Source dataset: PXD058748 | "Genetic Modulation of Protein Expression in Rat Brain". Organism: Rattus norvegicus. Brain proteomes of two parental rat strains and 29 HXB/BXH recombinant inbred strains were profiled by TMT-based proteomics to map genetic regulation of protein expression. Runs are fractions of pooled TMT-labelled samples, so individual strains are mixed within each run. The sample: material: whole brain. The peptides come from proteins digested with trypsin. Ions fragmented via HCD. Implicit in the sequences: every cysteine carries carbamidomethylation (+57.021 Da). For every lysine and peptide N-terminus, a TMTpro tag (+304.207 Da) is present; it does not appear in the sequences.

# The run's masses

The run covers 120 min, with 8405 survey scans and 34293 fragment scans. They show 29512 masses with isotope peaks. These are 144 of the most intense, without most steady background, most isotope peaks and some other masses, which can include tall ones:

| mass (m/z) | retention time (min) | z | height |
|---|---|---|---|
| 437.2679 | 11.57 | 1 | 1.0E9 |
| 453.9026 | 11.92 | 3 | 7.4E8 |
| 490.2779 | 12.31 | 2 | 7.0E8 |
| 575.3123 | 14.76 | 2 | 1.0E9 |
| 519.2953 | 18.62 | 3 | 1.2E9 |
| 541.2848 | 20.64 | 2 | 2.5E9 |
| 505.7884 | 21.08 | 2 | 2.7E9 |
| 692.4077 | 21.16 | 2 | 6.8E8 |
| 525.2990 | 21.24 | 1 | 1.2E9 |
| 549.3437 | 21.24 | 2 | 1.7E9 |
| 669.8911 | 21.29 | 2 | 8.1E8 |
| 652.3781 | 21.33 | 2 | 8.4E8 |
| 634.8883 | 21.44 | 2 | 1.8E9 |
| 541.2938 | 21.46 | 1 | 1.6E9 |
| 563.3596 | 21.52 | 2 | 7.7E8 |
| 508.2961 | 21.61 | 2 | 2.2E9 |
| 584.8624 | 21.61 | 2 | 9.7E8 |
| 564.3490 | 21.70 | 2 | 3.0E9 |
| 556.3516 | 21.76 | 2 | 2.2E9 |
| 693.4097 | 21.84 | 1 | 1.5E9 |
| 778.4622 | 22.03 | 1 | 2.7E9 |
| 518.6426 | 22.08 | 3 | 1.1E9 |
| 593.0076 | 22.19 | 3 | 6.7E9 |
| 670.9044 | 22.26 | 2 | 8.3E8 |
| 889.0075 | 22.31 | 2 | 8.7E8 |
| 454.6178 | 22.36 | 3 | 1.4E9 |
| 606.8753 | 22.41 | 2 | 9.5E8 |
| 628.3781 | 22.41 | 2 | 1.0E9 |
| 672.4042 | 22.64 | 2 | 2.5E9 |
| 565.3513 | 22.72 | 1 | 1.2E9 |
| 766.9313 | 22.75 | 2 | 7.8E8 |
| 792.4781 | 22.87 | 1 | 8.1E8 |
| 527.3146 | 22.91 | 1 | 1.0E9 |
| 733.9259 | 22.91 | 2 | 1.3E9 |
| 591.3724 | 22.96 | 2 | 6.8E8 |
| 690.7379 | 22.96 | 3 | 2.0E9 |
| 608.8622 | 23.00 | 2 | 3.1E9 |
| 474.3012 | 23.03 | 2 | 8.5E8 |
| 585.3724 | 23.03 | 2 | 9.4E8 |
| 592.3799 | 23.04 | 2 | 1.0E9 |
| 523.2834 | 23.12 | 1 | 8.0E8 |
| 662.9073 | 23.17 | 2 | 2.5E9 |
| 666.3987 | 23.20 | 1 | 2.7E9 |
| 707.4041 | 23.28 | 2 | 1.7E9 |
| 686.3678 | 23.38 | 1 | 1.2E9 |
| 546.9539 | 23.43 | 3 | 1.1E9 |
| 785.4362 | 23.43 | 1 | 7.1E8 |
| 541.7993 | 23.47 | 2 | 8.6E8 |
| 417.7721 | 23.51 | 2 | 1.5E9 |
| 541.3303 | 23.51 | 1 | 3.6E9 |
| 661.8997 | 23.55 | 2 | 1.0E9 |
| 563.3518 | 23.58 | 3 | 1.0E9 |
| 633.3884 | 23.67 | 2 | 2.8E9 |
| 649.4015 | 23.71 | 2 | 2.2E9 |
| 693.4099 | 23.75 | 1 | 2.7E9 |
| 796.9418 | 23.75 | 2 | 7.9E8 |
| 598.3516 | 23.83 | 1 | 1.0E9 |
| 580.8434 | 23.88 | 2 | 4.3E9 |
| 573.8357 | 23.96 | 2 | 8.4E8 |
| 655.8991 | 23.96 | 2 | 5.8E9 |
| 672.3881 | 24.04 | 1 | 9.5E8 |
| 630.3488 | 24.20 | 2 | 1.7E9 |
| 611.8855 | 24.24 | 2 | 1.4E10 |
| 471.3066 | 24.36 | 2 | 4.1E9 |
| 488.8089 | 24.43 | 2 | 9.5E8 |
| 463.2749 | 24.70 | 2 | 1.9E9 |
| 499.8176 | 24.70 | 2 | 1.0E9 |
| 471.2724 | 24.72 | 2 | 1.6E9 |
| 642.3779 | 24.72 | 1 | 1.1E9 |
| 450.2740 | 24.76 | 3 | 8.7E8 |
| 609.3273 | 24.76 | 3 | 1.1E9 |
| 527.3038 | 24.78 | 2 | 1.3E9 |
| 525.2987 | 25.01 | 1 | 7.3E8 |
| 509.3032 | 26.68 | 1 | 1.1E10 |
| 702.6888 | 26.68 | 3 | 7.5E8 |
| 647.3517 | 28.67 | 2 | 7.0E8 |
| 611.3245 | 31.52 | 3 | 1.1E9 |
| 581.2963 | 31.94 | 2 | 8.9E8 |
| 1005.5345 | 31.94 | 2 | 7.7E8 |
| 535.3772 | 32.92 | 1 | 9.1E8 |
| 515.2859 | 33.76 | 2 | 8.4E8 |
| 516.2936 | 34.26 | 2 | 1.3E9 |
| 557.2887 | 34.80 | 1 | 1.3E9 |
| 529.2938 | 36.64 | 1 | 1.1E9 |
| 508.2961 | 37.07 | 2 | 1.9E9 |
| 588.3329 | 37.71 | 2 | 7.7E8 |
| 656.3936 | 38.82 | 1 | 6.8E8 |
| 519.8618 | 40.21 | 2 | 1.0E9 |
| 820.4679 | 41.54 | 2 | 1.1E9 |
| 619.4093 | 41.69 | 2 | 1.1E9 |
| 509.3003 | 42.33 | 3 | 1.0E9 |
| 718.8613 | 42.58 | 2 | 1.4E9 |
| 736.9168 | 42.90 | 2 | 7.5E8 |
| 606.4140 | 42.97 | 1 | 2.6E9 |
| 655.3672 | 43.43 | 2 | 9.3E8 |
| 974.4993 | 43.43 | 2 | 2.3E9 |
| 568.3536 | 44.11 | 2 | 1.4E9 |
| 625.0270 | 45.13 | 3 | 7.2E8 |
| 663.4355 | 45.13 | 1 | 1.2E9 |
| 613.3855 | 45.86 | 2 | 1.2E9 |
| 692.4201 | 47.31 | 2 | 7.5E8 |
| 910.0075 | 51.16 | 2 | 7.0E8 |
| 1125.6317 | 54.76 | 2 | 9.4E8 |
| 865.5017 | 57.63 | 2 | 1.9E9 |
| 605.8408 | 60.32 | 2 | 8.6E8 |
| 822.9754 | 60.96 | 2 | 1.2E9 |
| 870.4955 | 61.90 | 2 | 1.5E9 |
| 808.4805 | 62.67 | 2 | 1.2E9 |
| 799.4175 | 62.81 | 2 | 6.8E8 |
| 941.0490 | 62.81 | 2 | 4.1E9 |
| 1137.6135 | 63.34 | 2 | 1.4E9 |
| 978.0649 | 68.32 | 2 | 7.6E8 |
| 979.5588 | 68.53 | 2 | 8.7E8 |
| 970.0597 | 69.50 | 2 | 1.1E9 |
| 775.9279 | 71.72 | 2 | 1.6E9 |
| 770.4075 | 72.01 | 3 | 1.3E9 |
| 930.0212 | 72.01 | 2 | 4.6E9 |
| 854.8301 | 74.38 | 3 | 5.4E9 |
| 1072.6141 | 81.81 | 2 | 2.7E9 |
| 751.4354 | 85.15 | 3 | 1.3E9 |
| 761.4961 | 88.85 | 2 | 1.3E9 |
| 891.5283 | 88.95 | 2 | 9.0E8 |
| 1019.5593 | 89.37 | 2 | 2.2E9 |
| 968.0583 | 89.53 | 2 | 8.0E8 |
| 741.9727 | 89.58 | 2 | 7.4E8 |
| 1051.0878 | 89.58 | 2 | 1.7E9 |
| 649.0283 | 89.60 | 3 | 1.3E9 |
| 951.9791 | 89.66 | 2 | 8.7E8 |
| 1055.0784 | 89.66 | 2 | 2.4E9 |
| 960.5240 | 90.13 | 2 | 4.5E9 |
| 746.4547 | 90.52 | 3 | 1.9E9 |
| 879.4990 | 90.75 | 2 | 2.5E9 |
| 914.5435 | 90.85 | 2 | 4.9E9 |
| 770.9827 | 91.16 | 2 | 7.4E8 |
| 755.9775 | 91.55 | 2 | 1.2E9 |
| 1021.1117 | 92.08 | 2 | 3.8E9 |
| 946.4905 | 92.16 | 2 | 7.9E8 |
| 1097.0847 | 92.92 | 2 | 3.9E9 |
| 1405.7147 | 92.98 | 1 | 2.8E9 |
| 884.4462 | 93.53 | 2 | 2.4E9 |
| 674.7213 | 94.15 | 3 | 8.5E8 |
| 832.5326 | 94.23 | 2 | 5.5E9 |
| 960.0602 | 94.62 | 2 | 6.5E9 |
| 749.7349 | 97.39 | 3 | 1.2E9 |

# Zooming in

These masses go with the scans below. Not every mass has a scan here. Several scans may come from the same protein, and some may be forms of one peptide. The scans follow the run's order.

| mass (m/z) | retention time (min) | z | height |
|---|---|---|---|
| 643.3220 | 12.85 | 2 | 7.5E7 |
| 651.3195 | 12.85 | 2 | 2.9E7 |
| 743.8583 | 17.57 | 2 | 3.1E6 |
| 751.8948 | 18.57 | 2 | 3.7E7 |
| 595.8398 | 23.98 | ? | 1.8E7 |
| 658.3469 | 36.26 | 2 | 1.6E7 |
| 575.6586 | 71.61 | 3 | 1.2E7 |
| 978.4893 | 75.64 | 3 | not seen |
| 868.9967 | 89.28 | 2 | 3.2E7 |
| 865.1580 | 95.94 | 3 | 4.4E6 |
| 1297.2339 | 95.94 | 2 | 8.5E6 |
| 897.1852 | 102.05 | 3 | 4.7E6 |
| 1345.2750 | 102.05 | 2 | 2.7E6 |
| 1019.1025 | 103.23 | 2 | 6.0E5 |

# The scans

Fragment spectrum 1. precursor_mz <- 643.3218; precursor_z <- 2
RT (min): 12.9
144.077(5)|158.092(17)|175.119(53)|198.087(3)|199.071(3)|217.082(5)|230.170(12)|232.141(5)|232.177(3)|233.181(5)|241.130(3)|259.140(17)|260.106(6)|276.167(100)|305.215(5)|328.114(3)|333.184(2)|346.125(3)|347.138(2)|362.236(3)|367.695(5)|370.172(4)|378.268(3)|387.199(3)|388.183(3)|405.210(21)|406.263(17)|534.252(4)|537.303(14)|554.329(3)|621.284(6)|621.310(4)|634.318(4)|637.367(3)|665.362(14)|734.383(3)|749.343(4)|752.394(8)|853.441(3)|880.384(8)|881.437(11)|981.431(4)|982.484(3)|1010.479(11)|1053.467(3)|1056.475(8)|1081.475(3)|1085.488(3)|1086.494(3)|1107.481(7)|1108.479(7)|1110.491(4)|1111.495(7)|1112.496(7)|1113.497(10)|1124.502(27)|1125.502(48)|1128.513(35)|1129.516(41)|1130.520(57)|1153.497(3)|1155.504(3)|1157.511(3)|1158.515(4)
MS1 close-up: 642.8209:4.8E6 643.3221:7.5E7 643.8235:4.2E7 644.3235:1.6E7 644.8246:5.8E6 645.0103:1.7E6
Peaks accounted for: 175.12 y1, 276.17 y2, 405.21 y3, 534.25 y4, 621.28 y5, 749.34 y6, 880.38 y7, 406.26 b1, 537.30 b2, 665.36 b3, 752.39 b4, 881.44 b5, 1010.48 b6, 158.09 y1-NH3, 259.14 y2-NH3, 387.20 y3-H2O, 388.18 y3-NH3, 734.38 b4-H2O, 378.27 a1, 637.37 a3, 853.44 a5, 982.48 a6, 634.32 precursor-H2O 2+, 199.07 internal SE-H2O, 217.08 internal SE, 260.11 internal MQ, 328.11 internal SEE-H2O, 346.13 internal SEE, 347.14 internal MQS, 305.22 cleaved tag
First choice: TMQSEETR
Probability: 0.99
Source protein: Calcium/calmodulin-dependent protein kinase type II subunit delta (Camk2d, P15791)

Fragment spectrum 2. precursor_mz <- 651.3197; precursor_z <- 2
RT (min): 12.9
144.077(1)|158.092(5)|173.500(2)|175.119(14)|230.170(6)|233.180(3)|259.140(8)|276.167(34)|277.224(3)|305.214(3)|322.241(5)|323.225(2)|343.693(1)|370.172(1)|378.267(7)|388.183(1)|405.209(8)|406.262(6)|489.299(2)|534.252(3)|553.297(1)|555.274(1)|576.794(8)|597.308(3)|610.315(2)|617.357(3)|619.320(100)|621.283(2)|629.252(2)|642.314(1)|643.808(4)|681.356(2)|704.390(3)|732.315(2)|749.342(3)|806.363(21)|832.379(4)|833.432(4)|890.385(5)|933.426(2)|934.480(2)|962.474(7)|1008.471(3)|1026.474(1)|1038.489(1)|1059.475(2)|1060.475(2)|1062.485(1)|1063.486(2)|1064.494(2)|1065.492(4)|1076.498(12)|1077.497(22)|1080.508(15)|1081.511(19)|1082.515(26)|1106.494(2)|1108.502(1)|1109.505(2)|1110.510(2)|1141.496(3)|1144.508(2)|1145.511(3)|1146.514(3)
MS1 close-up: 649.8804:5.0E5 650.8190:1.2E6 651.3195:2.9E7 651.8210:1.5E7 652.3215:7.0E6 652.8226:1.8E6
Relative to scan 1, this peptide measures about 16.00 Da heavier. Recurring here: scan 1's b1, y1, y2, y3, y4, y5 and y6. Moved by the same mass: scan 1's b2 to 553.30, b3 to 681.36, b6 to 1026.47.
Peaks accounted for: 175.12 y1, 276.17 y2, 405.21 y3, 534.25 y4, 621.28 y5, 749.34 y6, 406.26 b1, 553.30 b2, 681.36 b3, 1026.47 b6, 158.09 y1-NH3, 259.14 y2-NH3, 388.18 y3-NH3, 732.32 y6-NH3, 832.38 y7-CH4SO, 489.30 b2-CH4SO, 617.36 b3-CH4SO, 704.39 b4-CH4SO, 833.43 b5-CH4SO, 962.47 b6-CH4SO, 1008.47 b6-H2O, 1109.51 b7-H2O, 378.27 a1, 619.32 precursor-CH4SO 2+, 642.31 precursor-H2O 2+, 305.21 cleaved tag, 1110.51 b7-H2O 13C
First choice: TM[Oxidation]QSEETR
Probability: 0.99
Source protein: Calcium/calmodulin-dependent protein kinase type II subunit delta (Camk2d, P15791)

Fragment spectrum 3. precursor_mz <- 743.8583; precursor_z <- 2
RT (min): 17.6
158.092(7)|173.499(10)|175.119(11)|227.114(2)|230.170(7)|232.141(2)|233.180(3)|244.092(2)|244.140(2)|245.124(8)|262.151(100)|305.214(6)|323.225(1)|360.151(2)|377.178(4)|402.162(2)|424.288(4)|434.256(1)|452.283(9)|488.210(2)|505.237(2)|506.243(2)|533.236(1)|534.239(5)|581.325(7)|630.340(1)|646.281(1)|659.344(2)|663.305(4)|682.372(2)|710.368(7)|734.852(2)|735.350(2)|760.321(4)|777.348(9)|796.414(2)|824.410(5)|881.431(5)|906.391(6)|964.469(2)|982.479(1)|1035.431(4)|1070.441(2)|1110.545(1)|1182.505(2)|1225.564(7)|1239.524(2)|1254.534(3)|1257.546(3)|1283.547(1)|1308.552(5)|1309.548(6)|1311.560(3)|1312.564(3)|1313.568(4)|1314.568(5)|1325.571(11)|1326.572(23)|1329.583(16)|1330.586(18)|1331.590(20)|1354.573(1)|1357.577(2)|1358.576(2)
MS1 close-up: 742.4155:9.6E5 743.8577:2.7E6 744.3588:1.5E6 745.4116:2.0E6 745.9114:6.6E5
Peaks accounted for: 175.12 y1, 262.15 y2, 377.18 y3, 505.24 y4, 663.31 y6, 777.35 y7, 906.39 y8, 1035.43 y9, 452.28 b1, 581.33 b2, 710.37 b3, 824.41 b4, 881.43 b5, 982.48 b6, 1110.55 b7, 1225.56 b8, 158.09 y1-NH3, 244.14 y2-H2O, 245.12 y2-NH3, 360.15 y3-NH3, 488.21 y4-NH3, 646.28 y6-NH3, 760.32 y7-NH3, 964.47 b6-H2O, 424.29 a1, 682.37 a3, 796.41 a4, 734.85 precursor-H2O 2+, 735.35 precursor-NH3 2+, 244.09 internal EN, 402.16 internal ENGT, 305.21 cleaved tag
First choice: FEENGTQDSR
Probability: 0.99
Source protein: Guanylate cyclase soluble subunit beta-1 (Gucy1b1, P20595)

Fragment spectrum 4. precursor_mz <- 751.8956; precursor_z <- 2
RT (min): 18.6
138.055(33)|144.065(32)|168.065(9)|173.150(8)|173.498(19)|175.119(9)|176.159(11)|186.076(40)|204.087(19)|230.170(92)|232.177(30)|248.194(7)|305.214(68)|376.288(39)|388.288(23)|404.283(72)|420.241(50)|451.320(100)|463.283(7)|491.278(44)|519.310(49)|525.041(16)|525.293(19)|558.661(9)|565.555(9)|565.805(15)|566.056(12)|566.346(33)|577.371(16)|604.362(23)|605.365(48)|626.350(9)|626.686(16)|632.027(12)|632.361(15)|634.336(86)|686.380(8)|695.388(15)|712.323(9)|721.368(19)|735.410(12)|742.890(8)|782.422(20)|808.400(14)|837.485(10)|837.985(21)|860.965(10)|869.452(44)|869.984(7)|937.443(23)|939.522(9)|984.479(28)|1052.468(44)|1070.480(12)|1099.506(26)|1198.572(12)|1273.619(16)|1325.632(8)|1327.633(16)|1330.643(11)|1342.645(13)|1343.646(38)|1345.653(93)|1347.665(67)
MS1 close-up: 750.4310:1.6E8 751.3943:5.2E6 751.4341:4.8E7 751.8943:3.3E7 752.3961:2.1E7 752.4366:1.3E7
Peaks accounted for: 451.32 y1, 566.35 y2, 695.39 y3, 782.42 y4, 869.45 y5, 984.48 y6, 1099.51 y7, 404.28 b1, 519.31 b2, 634.34 b3, 721.37 b4, 808.40 b5, 937.44 b6, 1052.47 b7, 376.29 a1, 742.89 precursor-H2O 2+, 305.21 cleaved tag
First choice: VDDSSEDK
Probability: 0.99
Source protein: Alanine--tRNA ligase, cytoplasmic (Aars1, P50475)

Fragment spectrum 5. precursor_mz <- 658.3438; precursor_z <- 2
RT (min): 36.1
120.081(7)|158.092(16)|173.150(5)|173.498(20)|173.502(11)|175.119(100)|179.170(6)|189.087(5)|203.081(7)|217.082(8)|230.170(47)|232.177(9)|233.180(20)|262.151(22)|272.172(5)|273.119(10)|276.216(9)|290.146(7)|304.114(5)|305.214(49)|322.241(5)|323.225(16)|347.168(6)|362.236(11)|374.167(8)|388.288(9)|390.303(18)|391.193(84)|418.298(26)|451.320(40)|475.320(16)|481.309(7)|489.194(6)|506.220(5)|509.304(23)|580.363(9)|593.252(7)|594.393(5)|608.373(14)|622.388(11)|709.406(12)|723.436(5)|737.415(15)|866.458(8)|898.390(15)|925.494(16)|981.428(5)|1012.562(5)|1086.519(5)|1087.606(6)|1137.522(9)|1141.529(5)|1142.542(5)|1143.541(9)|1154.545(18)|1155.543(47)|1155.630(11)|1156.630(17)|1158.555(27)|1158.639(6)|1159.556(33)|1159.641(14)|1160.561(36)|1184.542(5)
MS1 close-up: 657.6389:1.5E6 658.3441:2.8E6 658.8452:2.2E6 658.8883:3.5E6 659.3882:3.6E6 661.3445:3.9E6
Peaks accounted for: 175.12 y1, 290.15 y2, 391.19 y3, 506.22 y4, 593.25 y5, 898.39 y8, 418.30 b1, 475.32 b2, 622.39 b3, 723.44 b4, 925.49 b6, 158.09 y1-NH3, 273.12 y2-NH3, 374.17 y3-NH3, 489.19 y4-NH3, 390.30 a1, 594.39 a3, 304.11 internal TSD, 120.08 immonium F, 305.21 cleaved tag
First choice: LGFTSDTDR
Probability: 0.99
Source protein: Ankyrin 1 (Ank1, A0A8I5ZJ94)

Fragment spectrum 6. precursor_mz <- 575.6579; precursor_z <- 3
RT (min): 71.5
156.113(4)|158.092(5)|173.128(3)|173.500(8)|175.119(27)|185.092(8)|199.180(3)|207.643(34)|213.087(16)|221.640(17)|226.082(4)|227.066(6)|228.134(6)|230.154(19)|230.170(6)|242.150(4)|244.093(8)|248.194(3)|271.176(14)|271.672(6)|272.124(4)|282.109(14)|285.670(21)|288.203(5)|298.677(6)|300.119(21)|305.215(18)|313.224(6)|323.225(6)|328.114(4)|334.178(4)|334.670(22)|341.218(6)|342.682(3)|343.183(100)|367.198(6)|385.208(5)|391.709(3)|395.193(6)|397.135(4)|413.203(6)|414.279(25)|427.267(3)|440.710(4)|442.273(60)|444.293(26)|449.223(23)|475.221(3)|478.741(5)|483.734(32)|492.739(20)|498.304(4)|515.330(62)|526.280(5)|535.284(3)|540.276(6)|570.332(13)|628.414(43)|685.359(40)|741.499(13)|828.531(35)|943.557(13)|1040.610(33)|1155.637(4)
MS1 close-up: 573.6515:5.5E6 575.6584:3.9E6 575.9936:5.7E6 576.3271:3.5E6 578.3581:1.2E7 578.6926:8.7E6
Peaks accounted for: 175.12 y1, 288.20 y2, 444.29 y4, 515.33 y5, 628.41 y6, 741.50 y7, 828.53 y8, 943.56 y9, 1040.61 y10, 1155.64 y11, 442.27 b1, 221.64 b1 2+, 570.33 b2, 285.67 b2 2+, 685.36 b3, 343.18 b3 2+, 391.71 b4 2+, 449.22 b5 2+, 492.74 b6 2+, 158.09 y1-NH3, 271.18 y2-NH3, 427.27 y4-NH3, 498.30 y5-NH3, 334.18 b3-H2O 2+, 334.67 b3-NH3 2+, 440.71 b5-NH3 2+, 483.73 b6-H2O 2+, 540.28 b7-H2O 2+, 414.28 a1, 185.09 internal DP-CO, 213.09 internal DP, 228.13 internal AGV, 242.15 internal IAG, 244.09 internal QD, 282.11 internal PDS-H2O, 300.12 internal PDS, 328.11 internal DPD, 341.22 internal IAGV, 413.20 internal PDSL, 305.22 cleaved tag
First choice: HQDPDSLIAGVLR
Probability: 0.99
Source protein: TBC1 domain family member 17 (Tbc1d17, A6JAS9)

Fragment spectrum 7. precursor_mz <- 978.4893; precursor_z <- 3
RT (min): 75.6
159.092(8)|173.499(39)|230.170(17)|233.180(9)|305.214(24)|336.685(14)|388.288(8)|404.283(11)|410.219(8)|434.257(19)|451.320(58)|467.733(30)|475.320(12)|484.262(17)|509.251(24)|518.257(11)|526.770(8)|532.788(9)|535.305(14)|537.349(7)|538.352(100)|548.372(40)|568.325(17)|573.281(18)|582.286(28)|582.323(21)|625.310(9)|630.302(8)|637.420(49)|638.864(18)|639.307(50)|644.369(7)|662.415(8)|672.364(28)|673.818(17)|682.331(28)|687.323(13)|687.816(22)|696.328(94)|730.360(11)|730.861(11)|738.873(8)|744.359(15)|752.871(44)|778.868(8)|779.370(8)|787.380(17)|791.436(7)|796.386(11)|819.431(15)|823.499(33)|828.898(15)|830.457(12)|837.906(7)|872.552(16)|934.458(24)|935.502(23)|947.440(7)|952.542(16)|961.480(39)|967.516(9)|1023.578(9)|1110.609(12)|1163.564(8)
Peaks accounted for: 451.32 y1, 538.35 y2, 637.42 y3, 823.50 y4, 952.54 y5, 1023.58 y6, 1110.61 y7, 434.26 b1, 535.31 b2, 672.36 b3, 336.69 b3 2+, 819.43 b4, 410.22 b4 2+, 934.46 b5, 467.73 b5 2+, 518.26 b6 2+, 1163.56 b7, 582.29 b7 2+, 639.31 b8 2+, 696.33 b9 2+, 752.87 b10 2+, 796.39 b11 2+, 509.25 b6-H2O 2+, 573.28 b7-H2O 2+, 630.30 b8-H2O 2+, 687.32 b9-H2O 2+, 687.82 b9-NH3 2+, 744.36 b10-NH3 2+, 787.38 b11-H2O 2+, 837.91 b12-H2O 2+, 947.44 b14-NH3 2+, 644.37 a3, 791.44 a4, 159.09 immonium W, 305.21 cleaved tag
First choice: ETHFDTQNNISTMSAEWVSK
Probability: 0.99
Source protein: ATP-dependent DNA/RNA helicase DHX36 (Dhx36, D4A2Z8)

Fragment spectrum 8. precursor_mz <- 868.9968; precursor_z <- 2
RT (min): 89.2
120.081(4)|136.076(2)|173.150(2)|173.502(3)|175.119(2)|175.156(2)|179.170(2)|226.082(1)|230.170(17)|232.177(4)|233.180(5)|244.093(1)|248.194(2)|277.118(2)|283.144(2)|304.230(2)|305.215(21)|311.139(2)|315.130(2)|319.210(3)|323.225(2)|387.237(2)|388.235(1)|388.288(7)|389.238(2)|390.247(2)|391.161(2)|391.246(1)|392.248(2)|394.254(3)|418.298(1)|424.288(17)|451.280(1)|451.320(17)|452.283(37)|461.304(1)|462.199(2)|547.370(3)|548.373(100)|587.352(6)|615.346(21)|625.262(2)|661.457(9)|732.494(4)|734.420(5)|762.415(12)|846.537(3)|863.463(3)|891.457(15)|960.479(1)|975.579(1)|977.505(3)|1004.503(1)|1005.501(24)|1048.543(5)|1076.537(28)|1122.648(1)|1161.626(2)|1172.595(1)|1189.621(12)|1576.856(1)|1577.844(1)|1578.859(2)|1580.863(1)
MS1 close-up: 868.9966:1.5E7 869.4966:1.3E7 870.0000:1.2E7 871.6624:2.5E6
Peaks accounted for: 451.32 y1, 548.37 y2, 661.46 y3, 732.49 y4, 846.54 y5, 975.58 y6, 1122.65 y7, 452.28 b1, 615.35 b2, 762.42 b3, 891.46 b4, 1005.50 b5, 1076.54 b6, 1189.62 b7, 1172.60 b7-NH3, 424.29 a1, 587.35 a2, 734.42 a3, 863.46 a4, 977.51 a5, 1048.54 a6, 1161.63 a7, 226.08 internal EN-H2O, 244.09 internal EN, 277.12 internal FE, 283.14 internal YF-CO, 311.14 internal YF, 315.13 internal ENA, 391.16 internal FEN, 462.20 internal FENA, 120.08 immonium F, 136.08 immonium Y, 305.22 cleaved tag
First choice: FYFENALPK
Probability: 0.99
Source protein: Calcium/calmodulin-dependent protein kinase type II subunit delta (Camk2d, P15791)

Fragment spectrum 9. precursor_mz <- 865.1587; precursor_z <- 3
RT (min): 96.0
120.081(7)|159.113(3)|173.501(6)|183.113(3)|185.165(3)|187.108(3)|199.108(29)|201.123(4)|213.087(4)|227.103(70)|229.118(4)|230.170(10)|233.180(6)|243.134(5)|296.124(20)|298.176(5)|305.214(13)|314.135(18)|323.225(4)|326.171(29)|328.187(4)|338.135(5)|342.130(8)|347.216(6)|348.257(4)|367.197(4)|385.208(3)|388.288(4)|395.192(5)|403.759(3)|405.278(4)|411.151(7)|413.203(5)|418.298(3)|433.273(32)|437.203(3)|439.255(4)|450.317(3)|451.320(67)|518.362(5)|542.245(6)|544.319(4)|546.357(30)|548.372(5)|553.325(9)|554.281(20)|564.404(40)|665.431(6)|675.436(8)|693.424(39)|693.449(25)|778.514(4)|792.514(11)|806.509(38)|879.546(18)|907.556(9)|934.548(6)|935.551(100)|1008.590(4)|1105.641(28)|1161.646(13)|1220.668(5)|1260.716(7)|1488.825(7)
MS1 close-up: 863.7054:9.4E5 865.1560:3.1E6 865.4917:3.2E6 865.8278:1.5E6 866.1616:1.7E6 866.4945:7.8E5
Peaks accounted for: 451.32 y1, 564.40 y2, 693.45 y3, 792.51 y4, 879.55 y5, 1008.59 y6, 1105.64 y7, 553.33 y7 2+, 1220.67 y8, 433.27 b1, 546.36 b2, 693.42 b3, 806.51 b4, 935.55 b5, 1161.65 b7, 1260.72 b8, 1488.83 b10, 675.44 y3-H2O, 544.32 y7-H2O 2+, 405.28 a1, 518.36 a2, 665.43 a3, 778.51 a4, 907.56 a5, 159.11 internal SV-CO, 187.11 internal SV, 199.11 internal EP-CO, 201.12 internal EV-CO, 213.09 internal DP, 227.10 internal EP, 229.12 internal EV, 243.13 internal LE, 296.12 internal PES-H2O, 314.14 internal PES, 326.17 internal PEV, 328.19 internal VLD, 342.13 internal DPE, 413.20 internal PESV, 439.26 internal PEVL, 542.25 internal PESVE, 554.28 internal PEVLD, 120.08 immonium F, 305.21 cleaved tag
First choice: QLFLEPEVLDPESVELK
Probability: 0.99
Source protein: Flap endonuclease 1 (Fen1, Q5XIP6)

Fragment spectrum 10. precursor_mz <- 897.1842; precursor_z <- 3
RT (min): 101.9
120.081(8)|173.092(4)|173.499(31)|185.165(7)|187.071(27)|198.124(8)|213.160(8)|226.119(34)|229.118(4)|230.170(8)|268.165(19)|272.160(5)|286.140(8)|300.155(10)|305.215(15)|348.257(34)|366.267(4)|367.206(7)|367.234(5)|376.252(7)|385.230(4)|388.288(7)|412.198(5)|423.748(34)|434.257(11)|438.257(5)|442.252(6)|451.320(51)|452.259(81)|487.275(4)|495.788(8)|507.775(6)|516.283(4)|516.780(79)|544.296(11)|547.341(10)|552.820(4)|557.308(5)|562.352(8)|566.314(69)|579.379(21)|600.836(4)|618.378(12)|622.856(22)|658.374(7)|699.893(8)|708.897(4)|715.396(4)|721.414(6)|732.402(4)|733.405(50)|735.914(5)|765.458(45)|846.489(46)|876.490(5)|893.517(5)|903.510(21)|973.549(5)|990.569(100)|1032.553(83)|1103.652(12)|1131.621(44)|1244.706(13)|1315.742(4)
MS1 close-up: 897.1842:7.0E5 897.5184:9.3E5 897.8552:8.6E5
Peaks accounted for: 451.32 y1, 579.38 y2, 765.46 y3, 893.52 y4, 990.57 y5, 495.79 y5 2+, 1103.65 y6, 434.26 b1, 547.34 b2, 618.38 b3, 733.41 b4, 846.49 b5, 903.51 b6, 1032.55 b7, 1131.62 b8, 1244.71 b9, 1315.74 b10, 562.35 y2-NH3, 876.49 y4-NH3, 973.55 y5-NH3, 487.28 y5-NH3 2+, 715.40 b4-H2O, 173.09 internal AT, 185.17 internal VL-CO, 187.07 internal AD, 198.12 internal PQ-CO, 213.16 internal VL, 226.12 internal PQ, 229.12 internal DL, 272.16 internal TAV, 286.14 internal DLG, 300.16 internal IAD, 412.20 internal PQW, 305.22 cleaved tag
First choice: EIADLGEVLATAVIPQWQK
Probability: 0.99
Source protein: Alanine--tRNA ligase, cytoplasmic (Aars1, P50475)

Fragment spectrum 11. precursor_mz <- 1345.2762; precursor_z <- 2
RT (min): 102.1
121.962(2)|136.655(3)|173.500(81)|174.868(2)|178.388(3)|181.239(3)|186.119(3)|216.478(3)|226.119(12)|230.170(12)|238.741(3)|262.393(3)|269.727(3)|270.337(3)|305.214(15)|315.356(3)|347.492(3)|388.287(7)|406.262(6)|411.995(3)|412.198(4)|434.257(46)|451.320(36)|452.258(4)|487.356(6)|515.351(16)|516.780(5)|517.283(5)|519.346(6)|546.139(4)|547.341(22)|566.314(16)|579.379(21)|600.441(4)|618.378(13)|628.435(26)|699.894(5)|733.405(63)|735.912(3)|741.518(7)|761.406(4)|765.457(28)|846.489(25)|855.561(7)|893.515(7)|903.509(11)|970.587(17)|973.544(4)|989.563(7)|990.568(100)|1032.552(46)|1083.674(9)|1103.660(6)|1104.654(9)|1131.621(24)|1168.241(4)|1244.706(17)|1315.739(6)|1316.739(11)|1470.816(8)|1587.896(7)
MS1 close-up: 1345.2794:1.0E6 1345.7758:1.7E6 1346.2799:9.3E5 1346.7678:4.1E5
The same neutral mass as scan 10, in a different charge state and at about the same time. Recurring here: scan 10's b9, b10, y1, y2, y3, y4, y5 and y6.
Peaks accounted for: 451.32 y1, 579.38 y2, 765.46 y3, 893.52 y4, 990.57 y5, 1103.66 y6, 434.26 b1, 547.34 b2, 618.38 b3, 733.41 b4, 846.49 b5, 903.51 b6, 1032.55 b7, 1131.62 b8, 1244.71 b9, 1315.74 b10, 973.54 y5-NH3, 406.26 a1, 519.35 a2, 226.12 internal PQ, 412.20 internal PQW, 305.21 cleaved tag
First choice: EIADLGEVLATAVIPQWQK
Probability: 0.99
Source protein: Alanine--tRNA ligase, cytoplasmic (Aars1, P50475)

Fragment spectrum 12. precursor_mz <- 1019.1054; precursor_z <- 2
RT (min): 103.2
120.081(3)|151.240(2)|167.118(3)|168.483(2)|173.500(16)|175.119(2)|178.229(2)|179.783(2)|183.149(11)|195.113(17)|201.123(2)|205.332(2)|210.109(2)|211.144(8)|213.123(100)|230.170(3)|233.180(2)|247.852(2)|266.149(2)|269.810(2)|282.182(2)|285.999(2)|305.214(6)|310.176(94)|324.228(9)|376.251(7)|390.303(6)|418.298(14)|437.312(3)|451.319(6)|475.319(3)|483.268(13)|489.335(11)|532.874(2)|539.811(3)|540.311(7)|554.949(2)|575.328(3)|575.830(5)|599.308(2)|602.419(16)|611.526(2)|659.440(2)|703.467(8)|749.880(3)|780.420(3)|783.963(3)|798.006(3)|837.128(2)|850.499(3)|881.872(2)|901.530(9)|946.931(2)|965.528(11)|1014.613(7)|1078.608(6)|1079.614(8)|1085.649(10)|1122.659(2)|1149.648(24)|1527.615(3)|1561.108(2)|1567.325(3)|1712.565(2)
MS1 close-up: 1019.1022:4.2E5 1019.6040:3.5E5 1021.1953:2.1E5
Peaks accounted for: 213.12 y2, 310.18 y3, 418.30 b1, 489.34 b2, 602.42 b3, 703.47 b4, 850.50 b5, 965.53 b6, 1078.61 b7, 1149.65 b8, 195.11 y2-H2O, 901.53 b6-CH4SO, 1014.61 b7-CH4SO, 1085.65 b8-CH4SO, 390.30 a1, 183.15 internal PL-CO, 211.14 internal PL, 266.15 internal APP, 282.18 internal LAP, 324.23 internal PLL, 437.31 internal PLLL, 305.21 cleaved tag, 1079.61 b7 13C
First choice: IALTM[Oxidation]DLAPLLLAAPPP
Probability: 0.99
Source protein: UPF0598 protein C8orf82 homolog (Q642A4)

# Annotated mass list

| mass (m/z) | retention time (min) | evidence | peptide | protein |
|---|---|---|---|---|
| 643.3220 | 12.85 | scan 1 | TMQSEETR | Camk2d |
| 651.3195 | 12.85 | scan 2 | TM[Oxidation]QSEETR | Camk2d |
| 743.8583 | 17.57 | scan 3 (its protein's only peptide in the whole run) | FEENGTQDSR | Gucy1b1 (rests on one peptide) |
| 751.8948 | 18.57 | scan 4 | VDDSSEDK | Aars1 |
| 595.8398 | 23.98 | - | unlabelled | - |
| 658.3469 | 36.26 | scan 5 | LGFTSDTDR | Ank1 |
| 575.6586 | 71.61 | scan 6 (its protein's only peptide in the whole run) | HQDPDSLIAGVLR | Tbc1d17 (rests on one peptide) |
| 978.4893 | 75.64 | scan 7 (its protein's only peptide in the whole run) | ETHFDTQNNISTMSAEWVSK | Dhx36 (rests on one peptide) |
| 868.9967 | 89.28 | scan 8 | FYFENALPK | Camk2d |
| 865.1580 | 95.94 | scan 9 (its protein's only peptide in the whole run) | QLFLEPEVLDPESVELK | Fen1 (rests on one peptide) |
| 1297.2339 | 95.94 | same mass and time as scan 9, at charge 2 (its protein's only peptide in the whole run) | QLFLEPEVLDPESVELK | Fen1 (rests on one peptide) |
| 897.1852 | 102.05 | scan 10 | EIADLGEVLATAVIPQWQK | Aars1 |
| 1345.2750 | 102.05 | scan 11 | EIADLGEVLATAVIPQWQK | Aars1 |
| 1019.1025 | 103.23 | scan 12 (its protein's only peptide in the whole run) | IALTM[Oxidation]DLAPLLLAAPPP | UPF0598 protein C8orf82 homolog (Q642A4) (rests on one peptide) |

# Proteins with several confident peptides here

- Scans 1, 2 and 8: 2 peptides of Calcium/calmodulin-dependent protein kinase type II subunit delta (Camk2d, P15791). These scans cover residues 431-439 and 480-487 of its 533 residues.
- Scans 4, 10 and 11: 2 peptides of Alanine--tRNA ligase, cytoplasmic (Aars1, P50475). These scans cover residues 551-558 and 794-812 of its 968 residues.